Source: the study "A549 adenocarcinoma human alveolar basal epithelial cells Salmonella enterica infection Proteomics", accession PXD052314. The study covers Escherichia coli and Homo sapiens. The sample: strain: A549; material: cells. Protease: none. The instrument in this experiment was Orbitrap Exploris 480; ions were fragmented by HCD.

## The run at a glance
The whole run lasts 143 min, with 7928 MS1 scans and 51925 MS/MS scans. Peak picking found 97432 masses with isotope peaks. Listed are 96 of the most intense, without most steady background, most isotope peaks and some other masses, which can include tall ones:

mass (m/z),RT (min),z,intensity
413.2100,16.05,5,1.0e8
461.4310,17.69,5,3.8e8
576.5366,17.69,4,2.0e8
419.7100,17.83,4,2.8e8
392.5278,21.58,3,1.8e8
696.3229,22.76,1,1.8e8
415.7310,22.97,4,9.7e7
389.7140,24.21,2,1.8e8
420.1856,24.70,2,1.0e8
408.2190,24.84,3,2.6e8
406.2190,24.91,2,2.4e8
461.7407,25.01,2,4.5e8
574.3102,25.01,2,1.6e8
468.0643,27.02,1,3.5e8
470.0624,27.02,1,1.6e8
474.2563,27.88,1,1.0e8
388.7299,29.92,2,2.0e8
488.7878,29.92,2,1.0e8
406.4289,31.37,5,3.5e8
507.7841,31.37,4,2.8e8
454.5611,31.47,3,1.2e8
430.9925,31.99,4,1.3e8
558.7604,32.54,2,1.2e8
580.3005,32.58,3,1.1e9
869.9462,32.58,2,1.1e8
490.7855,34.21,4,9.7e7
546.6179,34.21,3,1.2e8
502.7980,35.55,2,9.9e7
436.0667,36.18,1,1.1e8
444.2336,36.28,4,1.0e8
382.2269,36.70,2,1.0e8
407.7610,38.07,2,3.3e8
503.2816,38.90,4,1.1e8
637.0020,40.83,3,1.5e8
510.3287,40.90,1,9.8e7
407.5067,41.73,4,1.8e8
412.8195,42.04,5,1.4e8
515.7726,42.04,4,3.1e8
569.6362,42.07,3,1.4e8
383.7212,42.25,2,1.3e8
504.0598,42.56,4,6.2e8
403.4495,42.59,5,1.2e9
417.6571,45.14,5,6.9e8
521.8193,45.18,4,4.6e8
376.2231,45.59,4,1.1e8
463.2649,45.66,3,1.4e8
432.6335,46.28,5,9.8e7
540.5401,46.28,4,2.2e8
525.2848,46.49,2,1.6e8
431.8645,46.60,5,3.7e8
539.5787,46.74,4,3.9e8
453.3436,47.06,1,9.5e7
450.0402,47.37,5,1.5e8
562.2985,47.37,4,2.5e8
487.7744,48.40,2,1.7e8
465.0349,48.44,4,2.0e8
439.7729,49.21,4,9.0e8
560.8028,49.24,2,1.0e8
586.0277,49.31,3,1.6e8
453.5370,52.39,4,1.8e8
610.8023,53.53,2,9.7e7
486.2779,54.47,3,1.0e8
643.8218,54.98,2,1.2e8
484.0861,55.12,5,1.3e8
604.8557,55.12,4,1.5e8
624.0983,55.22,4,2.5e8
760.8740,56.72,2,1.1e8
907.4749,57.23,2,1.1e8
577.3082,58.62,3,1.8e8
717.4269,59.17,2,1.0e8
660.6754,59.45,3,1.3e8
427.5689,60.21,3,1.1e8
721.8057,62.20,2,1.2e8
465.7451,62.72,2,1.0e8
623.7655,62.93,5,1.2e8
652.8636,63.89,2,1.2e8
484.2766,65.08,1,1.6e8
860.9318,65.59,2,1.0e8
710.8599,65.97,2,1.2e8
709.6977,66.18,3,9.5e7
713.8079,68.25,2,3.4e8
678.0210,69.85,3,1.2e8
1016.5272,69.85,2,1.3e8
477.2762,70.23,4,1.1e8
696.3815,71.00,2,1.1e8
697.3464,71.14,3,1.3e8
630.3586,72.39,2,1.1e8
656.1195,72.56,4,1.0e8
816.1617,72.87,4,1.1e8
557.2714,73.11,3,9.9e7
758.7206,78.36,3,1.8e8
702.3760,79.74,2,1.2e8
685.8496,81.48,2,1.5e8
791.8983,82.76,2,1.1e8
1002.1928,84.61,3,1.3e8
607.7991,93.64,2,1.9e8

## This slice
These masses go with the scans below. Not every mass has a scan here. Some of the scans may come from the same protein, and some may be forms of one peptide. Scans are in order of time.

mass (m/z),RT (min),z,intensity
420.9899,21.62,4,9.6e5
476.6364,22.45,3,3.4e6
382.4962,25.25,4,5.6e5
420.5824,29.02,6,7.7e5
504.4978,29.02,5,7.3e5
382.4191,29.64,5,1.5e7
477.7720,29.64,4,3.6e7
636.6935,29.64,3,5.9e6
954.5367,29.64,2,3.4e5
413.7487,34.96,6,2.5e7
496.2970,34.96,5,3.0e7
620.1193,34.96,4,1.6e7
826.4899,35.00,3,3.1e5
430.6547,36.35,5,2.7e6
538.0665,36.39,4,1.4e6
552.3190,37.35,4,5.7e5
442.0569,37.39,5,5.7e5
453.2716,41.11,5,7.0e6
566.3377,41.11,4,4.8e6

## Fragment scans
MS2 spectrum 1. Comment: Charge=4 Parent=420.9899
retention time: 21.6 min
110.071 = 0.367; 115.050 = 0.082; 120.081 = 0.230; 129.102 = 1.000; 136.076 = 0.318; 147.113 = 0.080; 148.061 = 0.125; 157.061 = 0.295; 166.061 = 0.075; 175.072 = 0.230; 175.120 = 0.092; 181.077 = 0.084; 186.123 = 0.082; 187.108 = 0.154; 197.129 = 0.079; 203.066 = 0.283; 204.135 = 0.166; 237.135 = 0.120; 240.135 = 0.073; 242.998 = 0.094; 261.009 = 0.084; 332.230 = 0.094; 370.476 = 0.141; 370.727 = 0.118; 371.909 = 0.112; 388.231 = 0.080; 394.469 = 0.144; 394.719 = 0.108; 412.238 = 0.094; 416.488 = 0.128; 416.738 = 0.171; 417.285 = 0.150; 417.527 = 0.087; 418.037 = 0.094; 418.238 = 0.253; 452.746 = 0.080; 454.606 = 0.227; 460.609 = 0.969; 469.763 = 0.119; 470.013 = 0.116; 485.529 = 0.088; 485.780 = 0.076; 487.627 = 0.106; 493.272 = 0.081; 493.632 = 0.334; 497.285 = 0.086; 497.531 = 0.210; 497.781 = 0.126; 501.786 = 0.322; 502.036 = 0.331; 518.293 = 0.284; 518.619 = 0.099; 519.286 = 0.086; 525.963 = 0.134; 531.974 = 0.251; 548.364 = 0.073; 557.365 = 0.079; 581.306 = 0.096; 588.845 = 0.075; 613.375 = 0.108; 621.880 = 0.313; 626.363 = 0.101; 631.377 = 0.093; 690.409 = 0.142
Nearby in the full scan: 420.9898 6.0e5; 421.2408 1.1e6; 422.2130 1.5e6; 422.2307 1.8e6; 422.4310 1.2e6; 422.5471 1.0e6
Best candidate: SDVHEVRKVLGEKGK (99%)
Protein: Pyruvate kinase PKM (PKM, P14618)
Fragment matches:
110.07	imm H
129.10	y1-H2O
147.11	y1
175.07	a2
186.12	y2-H2O
187.11	y2-NH3
203.07	b2
204.14	y2
237.14	VH internal
332.23	y3
370.48	y13 4+
370.73	y13 4+ 13C
371.91	y10 3+
416.49	precursor-H2O 4+
416.74	precursor-NH3 4+
460.61	y12 3+
493.27	b13 3+
493.63	y13 3+
518.29	y5
531.97	y14 3+
621.88	y11 2+
631.38	y6
690.41	y12 2+

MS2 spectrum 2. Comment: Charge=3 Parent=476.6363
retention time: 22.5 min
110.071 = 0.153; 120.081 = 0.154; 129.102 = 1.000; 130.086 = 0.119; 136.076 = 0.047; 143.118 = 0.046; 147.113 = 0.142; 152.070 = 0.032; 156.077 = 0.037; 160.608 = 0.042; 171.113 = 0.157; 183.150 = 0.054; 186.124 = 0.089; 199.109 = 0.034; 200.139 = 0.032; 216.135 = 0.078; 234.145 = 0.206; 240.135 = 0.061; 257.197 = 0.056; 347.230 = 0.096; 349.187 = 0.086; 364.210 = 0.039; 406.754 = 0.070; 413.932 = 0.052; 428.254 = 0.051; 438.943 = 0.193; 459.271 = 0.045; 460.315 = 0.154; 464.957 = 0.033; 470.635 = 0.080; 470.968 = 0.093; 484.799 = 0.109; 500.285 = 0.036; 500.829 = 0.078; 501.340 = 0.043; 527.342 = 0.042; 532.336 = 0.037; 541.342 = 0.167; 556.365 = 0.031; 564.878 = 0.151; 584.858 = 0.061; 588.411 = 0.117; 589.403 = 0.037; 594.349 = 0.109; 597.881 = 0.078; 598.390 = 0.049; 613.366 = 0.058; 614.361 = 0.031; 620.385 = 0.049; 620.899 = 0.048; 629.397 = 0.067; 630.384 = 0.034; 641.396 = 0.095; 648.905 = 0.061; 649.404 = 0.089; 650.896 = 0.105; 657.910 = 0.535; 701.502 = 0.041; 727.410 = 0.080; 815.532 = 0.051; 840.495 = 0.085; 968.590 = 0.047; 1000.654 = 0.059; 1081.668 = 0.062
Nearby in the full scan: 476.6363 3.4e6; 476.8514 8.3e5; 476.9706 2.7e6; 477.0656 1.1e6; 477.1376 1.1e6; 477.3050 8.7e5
Best candidate: LGEKGKNIKIISK (99%)
Protein: Pyruvate kinase PKM (PKM, P14618)
Fragment matches:
129.10	y1-H2O
130.09	y1-NH3
143.12	a2
147.11	y1
171.11	b2
186.12	KG internal
216.14	y2-H2O
234.15	y2
347.23	y3
364.21	b7 2+
428.25	b4
438.94	y12 3+
460.32	y4
470.64	precursor-H2O 3+
470.97	precursor-H2O 3+ 13C
484.80	b9 2+
500.83	y9 2+
532.34	b10-H2O 2+
541.34	b10 2+
556.37	y10-NH3 2+
564.88	y10 2+
588.41	y5
597.88	b11 2+
613.37	b6
629.40	y11 2+
641.40	b12 2+
648.91	y12-H2O 2+
649.40	y12-H2O 2+ 13C
657.91	y12 2+
727.41	b7
815.53	y7
840.50	b8
968.59	b9
1000.65	y9
1081.67	b10

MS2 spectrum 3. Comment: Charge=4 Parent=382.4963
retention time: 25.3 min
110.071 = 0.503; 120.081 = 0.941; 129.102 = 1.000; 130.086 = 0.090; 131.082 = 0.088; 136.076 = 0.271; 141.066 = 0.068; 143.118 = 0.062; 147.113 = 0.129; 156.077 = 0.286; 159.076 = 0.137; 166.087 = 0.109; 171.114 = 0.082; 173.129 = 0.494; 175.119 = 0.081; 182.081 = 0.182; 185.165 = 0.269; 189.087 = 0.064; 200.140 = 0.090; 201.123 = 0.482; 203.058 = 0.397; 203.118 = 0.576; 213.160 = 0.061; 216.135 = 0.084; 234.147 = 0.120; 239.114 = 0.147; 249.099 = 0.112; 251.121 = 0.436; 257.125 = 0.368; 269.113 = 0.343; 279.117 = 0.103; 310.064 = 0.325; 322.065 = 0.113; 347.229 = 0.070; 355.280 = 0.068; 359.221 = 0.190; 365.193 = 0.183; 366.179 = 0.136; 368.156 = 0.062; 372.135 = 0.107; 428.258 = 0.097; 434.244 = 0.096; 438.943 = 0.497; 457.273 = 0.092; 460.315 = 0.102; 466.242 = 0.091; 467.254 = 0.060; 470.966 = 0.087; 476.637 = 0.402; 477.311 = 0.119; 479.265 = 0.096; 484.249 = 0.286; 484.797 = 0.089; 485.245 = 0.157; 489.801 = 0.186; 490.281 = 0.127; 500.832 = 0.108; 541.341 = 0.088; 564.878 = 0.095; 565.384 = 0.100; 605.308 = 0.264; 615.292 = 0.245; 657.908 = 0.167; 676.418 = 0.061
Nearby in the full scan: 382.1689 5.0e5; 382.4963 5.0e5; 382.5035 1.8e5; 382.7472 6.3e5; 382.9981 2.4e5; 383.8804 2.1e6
Compared with scan 2, the neutral mass is about 99.07 Da heavier. The peaks in common include scan 2's y1, y2, y3, y4, y9 2+, y10 2+, y12 2+ and y12 3+.
Best candidate: VLGEKGKNIKIISK (99%)
Protein: Pyruvate kinase PKM (PKM, P14618)
Fragment matches:
129.10	y1-H2O
130.09	y1-NH3
147.11	y1
185.17	a2
213.16	b2
216.14	y2-H2O
234.15	y2
347.23	y3
438.94	y12 3+
460.32	y4
476.64	y13 3+
500.83	y9 2+
564.88	y10 2+
565.38	y10 2+ 13C
657.91	y12 2+

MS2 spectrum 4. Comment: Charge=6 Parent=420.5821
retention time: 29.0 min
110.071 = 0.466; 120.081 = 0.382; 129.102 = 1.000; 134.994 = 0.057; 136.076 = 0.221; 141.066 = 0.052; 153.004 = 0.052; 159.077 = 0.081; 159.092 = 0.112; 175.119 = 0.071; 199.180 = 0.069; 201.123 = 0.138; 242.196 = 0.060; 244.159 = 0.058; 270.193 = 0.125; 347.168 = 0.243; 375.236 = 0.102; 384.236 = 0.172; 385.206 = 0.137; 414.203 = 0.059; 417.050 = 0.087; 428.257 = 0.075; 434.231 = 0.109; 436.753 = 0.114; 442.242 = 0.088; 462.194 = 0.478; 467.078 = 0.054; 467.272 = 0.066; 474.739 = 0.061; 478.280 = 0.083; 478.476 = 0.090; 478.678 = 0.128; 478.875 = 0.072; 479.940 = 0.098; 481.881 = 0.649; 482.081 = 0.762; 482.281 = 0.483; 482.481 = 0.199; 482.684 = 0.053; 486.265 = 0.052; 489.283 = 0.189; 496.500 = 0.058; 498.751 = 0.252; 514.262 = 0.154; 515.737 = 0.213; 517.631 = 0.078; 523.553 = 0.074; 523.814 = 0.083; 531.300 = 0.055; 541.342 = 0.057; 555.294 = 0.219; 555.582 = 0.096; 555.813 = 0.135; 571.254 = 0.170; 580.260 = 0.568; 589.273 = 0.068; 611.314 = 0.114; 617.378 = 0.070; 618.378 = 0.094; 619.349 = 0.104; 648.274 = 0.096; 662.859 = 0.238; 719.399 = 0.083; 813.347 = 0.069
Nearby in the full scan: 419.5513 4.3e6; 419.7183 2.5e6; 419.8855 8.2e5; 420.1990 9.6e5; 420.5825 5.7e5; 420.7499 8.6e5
Best candidate: LGEKGKNIKIISKIENHEGVRR (90%)
Protein: Pyruvate kinase PKM (PKM, P14618)
Fragment matches:
110.07	imm H
175.12	y1
244.16	y4 2+
434.23	y7 2+
442.24	y11 3+
479.94	y12 3+
498.75	y8 2+
517.63	y13 3+
541.34	b10 2+
555.29	y9 2+
619.35	y10 2+
662.86	y11 2+
719.40	y12 2+
Likely interfering peptide: VEREPWDGRD (3+), giving y3 347.17, y4 462.19, b4 514.26, b5 611.31, y5 648.27

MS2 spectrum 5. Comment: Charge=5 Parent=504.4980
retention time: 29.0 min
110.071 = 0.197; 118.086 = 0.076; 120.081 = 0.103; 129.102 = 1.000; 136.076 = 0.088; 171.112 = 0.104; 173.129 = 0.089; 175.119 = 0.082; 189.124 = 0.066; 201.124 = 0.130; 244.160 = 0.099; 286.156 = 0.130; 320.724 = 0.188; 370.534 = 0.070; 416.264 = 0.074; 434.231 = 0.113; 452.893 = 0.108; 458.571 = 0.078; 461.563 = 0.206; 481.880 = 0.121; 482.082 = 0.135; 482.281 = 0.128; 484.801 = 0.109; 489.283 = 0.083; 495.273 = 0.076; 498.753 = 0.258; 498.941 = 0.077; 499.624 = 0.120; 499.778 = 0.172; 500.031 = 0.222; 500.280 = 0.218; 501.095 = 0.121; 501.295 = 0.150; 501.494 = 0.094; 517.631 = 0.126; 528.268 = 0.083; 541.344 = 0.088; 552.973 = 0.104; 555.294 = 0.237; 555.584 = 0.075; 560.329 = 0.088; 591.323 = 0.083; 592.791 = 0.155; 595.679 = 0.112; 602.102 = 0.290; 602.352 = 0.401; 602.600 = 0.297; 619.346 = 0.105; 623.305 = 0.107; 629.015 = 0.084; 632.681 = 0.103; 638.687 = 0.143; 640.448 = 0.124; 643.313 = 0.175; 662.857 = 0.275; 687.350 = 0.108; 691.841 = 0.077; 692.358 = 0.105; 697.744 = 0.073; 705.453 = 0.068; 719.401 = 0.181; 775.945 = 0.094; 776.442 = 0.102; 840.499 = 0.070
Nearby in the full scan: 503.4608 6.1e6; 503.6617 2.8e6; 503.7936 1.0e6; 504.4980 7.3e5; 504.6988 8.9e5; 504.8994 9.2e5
The same neutral mass as scan 4, in a different charge state and at about the same time. Recurring here: scan 4's y4 2+, y7 2+, y8 2+, y9 2+, y10 2+, y11 2+, y12 2+ and y13 3+.
Best candidate: LGEKGKNIKIISKIENHEGVRR (99%)
Protein: Pyruvate kinase PKM (PKM, P14618)
Fragment matches:
110.07	imm H
171.11	b2
175.12	y1
244.16	y4 2+
370.53	y9 3+
434.23	y7 2+
481.88	y21 5+
482.08	y21 5+ 13C
482.28	y21 5+ 13C2
484.80	b9 2+
498.75	y8 2+
501.10	precursor-NH3 5+
501.30	precursor-NH3 5+ 13C
501.49	precursor-NH3 5+ 13C2
517.63	y13 3+
541.34	b10 2+
555.29	y9 2+
560.33	y14 3+
619.35	y10 2+
662.86	y11 2+
697.74	y18 3+
705.45	b13 2+
719.40	y12 2+
775.95	y13 2+
776.44	y13 2+ 13C
840.50	b8

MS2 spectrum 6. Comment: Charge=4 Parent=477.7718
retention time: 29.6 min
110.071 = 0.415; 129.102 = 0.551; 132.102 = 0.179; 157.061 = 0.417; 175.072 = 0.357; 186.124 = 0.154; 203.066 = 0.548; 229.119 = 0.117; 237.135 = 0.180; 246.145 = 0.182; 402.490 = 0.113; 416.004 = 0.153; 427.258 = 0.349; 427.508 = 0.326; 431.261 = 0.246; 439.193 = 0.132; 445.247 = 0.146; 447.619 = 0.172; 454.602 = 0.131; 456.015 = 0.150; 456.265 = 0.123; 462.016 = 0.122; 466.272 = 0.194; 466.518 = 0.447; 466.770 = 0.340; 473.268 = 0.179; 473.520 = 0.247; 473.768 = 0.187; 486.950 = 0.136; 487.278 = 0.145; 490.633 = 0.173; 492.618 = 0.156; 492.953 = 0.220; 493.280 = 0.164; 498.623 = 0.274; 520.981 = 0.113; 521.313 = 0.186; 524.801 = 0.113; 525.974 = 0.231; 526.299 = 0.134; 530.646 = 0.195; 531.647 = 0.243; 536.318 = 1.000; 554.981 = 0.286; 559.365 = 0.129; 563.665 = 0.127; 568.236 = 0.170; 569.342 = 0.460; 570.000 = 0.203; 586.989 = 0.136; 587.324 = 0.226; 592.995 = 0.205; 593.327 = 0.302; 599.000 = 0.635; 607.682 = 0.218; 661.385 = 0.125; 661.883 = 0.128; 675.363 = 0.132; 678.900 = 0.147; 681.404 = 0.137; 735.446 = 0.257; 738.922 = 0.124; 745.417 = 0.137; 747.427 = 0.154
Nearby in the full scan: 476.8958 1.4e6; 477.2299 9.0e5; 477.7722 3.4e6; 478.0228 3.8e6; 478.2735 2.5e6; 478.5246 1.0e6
Relative to scan 1, this peptide measures about 227.13 Da heavier. Recurring here: that scan's b2 and b13 3+. Shifted by that mass, divided by the ion's charge: that scan's y2 to 431.26 (y4 here), y5 to 745.42 (y7 here), y10 3+ to 447.62 (y12 3+ here), y11 2+ to 735.45 (y13 2+ here), y12 3+ to 536.32 (y14 3+ here).
Best candidate: SDVHEVRKVLGEKGKNI (99%)
Protein: Pyruvate kinase PKM (PKM, P14618)
Fragment matches:
110.07	imm H
132.10	y1
175.07	a2
186.12	KG internal
203.07	b2
229.12	y2-NH3
237.14	VH internal
246.15	y2
402.49	y14 4+
427.26	y15 4+
427.51	y15 4+ 13C
431.26	y4
439.19	b4
447.62	y12 3+
456.02	y16 4+
456.27	y16 4+ 13C
473.27	precursor-H2O 4+
473.52	precursor-NH3 4+
473.77	precursor-NH3 4+ 13C
490.63	y13 3+
493.28	b13 3+
536.32	y14 3+
554.98	b15 3+
568.24	b5
569.34	y15 3+
593.00	b16 3+
593.33	b16 3+ 13C
607.68	y16 3+
675.36	b12 2+
735.45	y13 2+
745.42	y7

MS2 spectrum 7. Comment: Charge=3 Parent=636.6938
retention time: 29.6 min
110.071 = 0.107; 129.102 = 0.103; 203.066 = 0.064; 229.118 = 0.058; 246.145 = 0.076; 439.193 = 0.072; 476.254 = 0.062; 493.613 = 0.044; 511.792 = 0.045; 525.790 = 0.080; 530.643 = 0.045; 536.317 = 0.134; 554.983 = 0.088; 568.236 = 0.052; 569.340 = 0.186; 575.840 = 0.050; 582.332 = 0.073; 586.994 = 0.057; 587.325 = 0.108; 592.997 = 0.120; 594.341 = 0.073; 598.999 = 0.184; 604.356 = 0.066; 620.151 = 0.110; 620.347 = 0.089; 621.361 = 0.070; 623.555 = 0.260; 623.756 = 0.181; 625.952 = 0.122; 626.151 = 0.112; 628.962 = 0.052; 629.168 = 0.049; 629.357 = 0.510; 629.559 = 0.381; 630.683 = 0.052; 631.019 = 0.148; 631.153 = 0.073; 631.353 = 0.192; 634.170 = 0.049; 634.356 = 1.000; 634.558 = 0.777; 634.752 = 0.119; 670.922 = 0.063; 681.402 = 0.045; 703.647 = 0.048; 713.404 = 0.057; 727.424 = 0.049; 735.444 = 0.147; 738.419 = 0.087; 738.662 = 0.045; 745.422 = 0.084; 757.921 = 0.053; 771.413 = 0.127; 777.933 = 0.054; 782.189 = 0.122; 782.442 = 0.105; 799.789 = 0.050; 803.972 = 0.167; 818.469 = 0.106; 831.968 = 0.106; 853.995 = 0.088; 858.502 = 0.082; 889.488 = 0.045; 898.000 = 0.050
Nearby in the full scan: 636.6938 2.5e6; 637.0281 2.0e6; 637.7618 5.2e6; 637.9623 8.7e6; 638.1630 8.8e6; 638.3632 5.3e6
The same neutral mass as scan 6, at another charge and at about the same time. Shared peaks include that scan's b2, b4, b5, y2, y7, y13 2+, y14 3+ and y15 3+.
Best candidate: SDVHEVRKVLGEKGKNI (99%)
Protein: Pyruvate kinase PKM (PKM, P14618)
Fragment matches:
110.07	imm H
203.07	b2
229.12	y2-NH3
246.15	y2
439.19	b4
476.25	b8 2+
525.79	b9 2+
536.32	y14 3+
568.24	b5
569.34	y15 3+
582.33	b10 2+
631.02	precursor-NH3 3+
631.35	precursor-NH3 3+ 13C
670.92	y12 2+
735.44	y13 2+
745.42	y7
803.97	y14 2+
831.97	b15 2+
858.50	y8

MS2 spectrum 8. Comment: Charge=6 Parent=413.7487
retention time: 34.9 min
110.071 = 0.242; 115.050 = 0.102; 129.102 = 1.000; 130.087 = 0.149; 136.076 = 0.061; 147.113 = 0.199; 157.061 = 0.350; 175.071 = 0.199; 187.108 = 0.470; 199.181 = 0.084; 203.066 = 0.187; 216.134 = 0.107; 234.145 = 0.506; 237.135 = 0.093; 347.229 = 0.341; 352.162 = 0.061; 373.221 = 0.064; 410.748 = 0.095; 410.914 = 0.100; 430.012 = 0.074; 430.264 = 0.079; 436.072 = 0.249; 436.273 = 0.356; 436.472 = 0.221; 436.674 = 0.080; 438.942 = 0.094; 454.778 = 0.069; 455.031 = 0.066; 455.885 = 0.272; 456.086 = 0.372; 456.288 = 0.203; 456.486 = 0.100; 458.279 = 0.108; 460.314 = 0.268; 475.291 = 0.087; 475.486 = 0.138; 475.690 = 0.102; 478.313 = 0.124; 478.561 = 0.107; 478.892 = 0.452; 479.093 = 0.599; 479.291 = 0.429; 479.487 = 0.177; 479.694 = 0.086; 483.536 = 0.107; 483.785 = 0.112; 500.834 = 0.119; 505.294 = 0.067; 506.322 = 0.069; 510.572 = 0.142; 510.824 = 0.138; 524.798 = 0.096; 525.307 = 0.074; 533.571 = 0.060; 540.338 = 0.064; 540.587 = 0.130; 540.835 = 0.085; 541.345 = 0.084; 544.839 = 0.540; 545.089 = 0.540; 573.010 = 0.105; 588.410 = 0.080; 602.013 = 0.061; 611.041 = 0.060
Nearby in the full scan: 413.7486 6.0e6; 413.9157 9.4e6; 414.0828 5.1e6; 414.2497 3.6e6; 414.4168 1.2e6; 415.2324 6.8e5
Relative to scan 3, this peptide measures about 950.49 Da heavier. Shared peaks include scan 3's y1, y2, y3, y4, y9 2+ and y12 3+.
Best candidate: SDVHEVRKVLGEKGKNIKIISK (90%)
Protein: Pyruvate kinase PKM (PKM, P14618)
Fragment matches:
110.07	imm H
129.10	y1-H2O
130.09	y1-NH3
147.11	y1
175.07	a2
203.07	b2
216.13	y2-H2O
234.15	y2
347.23	y3
352.16	DVH internal
410.75	precursor-H2O 6+
410.91	precursor-NH3 6+
438.94	y12 3+
460.31	y4
500.83	y9 2+
588.41	y5

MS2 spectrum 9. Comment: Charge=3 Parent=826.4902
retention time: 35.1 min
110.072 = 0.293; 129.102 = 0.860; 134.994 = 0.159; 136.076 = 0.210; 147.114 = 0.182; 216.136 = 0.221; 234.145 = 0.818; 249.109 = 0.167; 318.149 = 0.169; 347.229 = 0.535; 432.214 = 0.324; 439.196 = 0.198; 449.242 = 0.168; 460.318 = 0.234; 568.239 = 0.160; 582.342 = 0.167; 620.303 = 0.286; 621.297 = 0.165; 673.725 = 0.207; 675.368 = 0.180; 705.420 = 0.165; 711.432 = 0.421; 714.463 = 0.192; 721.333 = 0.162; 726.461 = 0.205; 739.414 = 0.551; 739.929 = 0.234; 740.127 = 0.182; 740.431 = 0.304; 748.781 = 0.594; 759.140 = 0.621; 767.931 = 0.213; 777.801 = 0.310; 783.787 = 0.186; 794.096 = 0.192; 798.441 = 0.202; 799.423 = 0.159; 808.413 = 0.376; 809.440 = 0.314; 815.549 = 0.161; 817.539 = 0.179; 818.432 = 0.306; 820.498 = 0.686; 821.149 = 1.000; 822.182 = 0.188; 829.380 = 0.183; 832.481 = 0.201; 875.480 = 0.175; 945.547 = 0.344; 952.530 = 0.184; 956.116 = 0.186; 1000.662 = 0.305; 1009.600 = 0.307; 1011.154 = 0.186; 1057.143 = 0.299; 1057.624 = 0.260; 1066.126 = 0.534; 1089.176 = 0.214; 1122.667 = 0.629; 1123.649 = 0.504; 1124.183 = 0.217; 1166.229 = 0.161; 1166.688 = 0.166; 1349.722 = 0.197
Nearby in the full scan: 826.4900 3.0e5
The same neutral mass as scan 8, in a different charge state and at about the same time. The peaks in common include that scan's y1, y2, y3 and y4.
Best candidate: SDVHEVRKVLGEKGKNIKIISK (99%)
Protein: Pyruvate kinase PKM (PKM, P14618)
Fragment matches:
110.07	imm H
129.10	y1-H2O
147.11	y1
216.14	y2-H2O
234.15	y2
347.23	y3
439.20	b4
460.32	y4
568.24	b5
582.34	b10 2+
675.37	b12 2+
714.46	y13 2+
739.41	b13 2+
759.14	y20 3+
767.93	b14 2+
815.55	y7
820.50	precursor-H2O 3+
945.55	b17 2+
1000.66	y9
1009.60	b18 2+
1011.15	y18-H2O 2+
1057.62	b19-NH3 2+
1066.13	b19 2+
1122.67	b20 2+
1349.72	b12

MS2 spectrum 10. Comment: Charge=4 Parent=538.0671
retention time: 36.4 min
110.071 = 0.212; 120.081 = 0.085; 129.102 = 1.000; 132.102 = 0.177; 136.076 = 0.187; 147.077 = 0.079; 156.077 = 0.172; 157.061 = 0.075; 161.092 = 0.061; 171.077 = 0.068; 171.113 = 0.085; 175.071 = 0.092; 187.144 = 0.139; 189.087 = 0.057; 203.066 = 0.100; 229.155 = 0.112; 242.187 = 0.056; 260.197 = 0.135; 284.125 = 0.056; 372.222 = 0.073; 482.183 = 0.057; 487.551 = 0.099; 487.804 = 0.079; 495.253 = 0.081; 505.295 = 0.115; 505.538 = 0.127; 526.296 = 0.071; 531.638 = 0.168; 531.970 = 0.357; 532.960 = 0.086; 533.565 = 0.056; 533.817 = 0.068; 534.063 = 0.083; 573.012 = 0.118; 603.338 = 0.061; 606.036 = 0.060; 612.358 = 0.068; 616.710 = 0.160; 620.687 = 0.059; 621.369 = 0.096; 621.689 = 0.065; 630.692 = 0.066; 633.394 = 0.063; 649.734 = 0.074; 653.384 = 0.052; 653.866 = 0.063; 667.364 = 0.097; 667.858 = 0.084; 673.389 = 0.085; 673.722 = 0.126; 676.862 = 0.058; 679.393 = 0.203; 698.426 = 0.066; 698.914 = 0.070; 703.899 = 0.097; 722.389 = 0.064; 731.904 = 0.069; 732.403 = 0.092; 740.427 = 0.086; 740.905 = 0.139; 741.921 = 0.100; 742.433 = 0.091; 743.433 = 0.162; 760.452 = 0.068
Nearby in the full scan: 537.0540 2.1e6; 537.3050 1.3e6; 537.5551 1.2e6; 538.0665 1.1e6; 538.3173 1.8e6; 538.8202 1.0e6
Against scan 7, this peptide measures about 241.18 Da heavier. Shared peaks include that scan's b2. Moved by the same mass, divided by the ion's charge: that scan's y14 3+ to 616.71 (y16 3+ here), y15 3+ to 649.73 (y17 3+ here).
Best candidate: SDVHEVRKVLGEKGKNIKI (90%)
Protein: Pyruvate kinase PKM (PKM, P14618)
Fragment matches:
110.07	imm H
132.10	y1
175.07	a2
187.14	y3 2+
203.07	b2
242.19	y2-H2O
260.20	y2
284.13	b3-H2O
487.55	y17 4+
487.80	y17 4+ 13C
533.57	precursor-H2O 4+
533.82	precursor-H2O 4+ 13C
534.06	precursor-H2O 4+ 13C2
616.71	y16 3+
630.69	b17 3+
649.73	y17 3+
673.39	b18 3+
673.72	b18 3+ 13C

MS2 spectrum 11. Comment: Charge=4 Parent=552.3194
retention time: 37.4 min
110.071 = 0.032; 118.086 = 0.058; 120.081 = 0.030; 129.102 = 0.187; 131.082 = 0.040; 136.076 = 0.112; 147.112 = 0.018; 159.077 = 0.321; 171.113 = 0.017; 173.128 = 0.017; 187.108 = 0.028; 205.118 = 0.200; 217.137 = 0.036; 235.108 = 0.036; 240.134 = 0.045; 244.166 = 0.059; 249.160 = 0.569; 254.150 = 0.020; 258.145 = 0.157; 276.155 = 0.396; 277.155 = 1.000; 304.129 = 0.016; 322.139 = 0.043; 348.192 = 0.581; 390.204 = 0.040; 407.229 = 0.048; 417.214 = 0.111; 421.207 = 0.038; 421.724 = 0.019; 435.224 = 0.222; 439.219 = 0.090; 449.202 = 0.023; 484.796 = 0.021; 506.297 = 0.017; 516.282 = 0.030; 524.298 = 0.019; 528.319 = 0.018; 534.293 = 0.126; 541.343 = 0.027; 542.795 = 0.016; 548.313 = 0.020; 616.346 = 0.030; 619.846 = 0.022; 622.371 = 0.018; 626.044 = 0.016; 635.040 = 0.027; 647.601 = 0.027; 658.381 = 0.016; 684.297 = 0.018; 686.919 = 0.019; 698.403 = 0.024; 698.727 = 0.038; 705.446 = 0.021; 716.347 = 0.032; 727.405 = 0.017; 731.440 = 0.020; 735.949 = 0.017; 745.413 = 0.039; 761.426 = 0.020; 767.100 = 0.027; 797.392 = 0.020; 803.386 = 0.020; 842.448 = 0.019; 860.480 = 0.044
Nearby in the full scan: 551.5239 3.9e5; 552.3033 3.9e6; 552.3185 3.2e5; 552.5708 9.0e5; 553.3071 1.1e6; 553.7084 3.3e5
Against scan 5, this peptide measures about 312.21 Da lighter. The peaks in common include that scan's b2, b9 2+, b10 2+ and b13 2+. Shifted by that mass, divided by the ion's charge: scan 5's y13 2+ to 619.85 (y11 2+ here).
Best candidate: LGEKGKNIKIISKIENHEGV (90%)
Protein: Pyruvate kinase PKM (PKM, P14618)
Fragment matches:
110.07	imm H
118.09	y1
171.11	b2
484.80	b9 2+
541.34	b10 2+
619.85	y11 2+
635.04	b17 3+
684.30	y6
698.40	y19 3+
705.45	b13 2+
727.41	b7
797.39	y7

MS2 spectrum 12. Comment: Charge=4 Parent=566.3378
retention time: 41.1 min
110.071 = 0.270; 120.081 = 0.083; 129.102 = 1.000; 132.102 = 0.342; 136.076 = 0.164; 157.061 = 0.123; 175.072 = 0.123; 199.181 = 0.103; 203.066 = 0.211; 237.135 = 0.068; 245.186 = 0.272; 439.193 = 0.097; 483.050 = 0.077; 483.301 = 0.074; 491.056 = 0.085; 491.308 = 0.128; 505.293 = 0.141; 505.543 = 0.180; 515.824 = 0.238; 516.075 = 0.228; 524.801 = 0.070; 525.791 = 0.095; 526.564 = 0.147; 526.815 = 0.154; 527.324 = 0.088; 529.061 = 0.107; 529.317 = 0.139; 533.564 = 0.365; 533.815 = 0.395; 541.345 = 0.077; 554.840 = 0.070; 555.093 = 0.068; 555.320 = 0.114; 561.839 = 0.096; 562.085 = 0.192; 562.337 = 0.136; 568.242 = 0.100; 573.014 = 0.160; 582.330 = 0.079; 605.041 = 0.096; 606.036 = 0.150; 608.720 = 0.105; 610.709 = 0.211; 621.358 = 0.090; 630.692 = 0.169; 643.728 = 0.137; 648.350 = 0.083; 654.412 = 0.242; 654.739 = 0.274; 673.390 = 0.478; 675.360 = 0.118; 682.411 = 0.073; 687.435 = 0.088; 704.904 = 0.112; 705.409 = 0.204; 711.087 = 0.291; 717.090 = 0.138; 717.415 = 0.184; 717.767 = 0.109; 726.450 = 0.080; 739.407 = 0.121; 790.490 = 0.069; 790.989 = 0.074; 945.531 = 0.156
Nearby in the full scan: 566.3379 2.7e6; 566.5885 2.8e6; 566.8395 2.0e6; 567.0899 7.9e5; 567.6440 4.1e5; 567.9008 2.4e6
Compared with scan 10, the neutral mass is about 113.08 Da heavier. Recurring here: scan 10's b2, b17 3+, b18 3+ and y1. Moved by the same mass, divided by the ion's charge: that scan's y16 3+ to 654.41 (y17 3+ here), y17 3+ to 687.44 (y18 3+ here), y17 4+ to 515.82 (y18 4+ here).
Best candidate: SDVHEVRKVLGEKGKNIKII (99%)
Protein: Pyruvate kinase PKM (PKM, P14618)
Fragment matches:
110.07	imm H
132.10	y1
175.07	a2
203.07	b2
245.19	y2
439.19	b4
491.06	y17 4+
491.31	y17 4+ 13C
515.82	y18 4+
516.08	y18 4+ 13C
525.79	b9 2+
541.35	y10-H2O 2+
561.84	precursor-H2O 4+
562.09	precursor-NH3 4+
562.34	precursor-NH3 4+ 13C
568.24	b5
582.33	b10 2+
608.72	y16 3+
630.69	b17 3+
654.41	y17 3+
673.39	b18 3+
675.36	b12 2+
687.44	y18 3+
711.09	b19 3+
739.41	b13 2+
945.53	b17 2+

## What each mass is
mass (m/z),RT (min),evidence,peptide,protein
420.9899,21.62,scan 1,SDVHEVRKVLGEKGK,PKM
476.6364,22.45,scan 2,LGEKGKNIKIISK,PKM
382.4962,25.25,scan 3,VLGEKGKNIKIISK,PKM
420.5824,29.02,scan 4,LGEKGKNIKIISKIENHEGVRR,PKM
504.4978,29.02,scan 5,LGEKGKNIKIISKIENHEGVRR,PKM
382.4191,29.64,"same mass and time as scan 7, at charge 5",SDVHEVRKVLGEKGKNI,PKM
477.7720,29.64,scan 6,SDVHEVRKVLGEKGKNI,PKM
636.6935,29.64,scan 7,SDVHEVRKVLGEKGKNI,PKM
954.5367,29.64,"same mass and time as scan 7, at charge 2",SDVHEVRKVLGEKGKNI,PKM
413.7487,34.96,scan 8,SDVHEVRKVLGEKGKNIKIISK,PKM
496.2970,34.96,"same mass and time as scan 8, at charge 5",SDVHEVRKVLGEKGKNIKIISK,PKM
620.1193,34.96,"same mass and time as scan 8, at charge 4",SDVHEVRKVLGEKGKNIKIISK,PKM
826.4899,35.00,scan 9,SDVHEVRKVLGEKGKNIKIISK,PKM
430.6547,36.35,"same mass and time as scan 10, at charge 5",SDVHEVRKVLGEKGKNIKI,PKM
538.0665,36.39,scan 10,SDVHEVRKVLGEKGKNIKI,PKM
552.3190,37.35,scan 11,LGEKGKNIKIISKIENHEGV,PKM
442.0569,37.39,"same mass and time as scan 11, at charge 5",LGEKGKNIKIISKIENHEGV,PKM
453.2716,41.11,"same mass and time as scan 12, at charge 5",SDVHEVRKVLGEKGKNIKII,PKM
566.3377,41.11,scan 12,SDVHEVRKVLGEKGKNIKII,PKM

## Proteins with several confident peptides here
- Scans 1, 2, 3, 4, 5, 6, 7, 8, 9, 10, 11 and 12: 9 peptides of Pyruvate kinase PKM (PKM, P14618). These scans cover residues 249-279 of its 531 residues.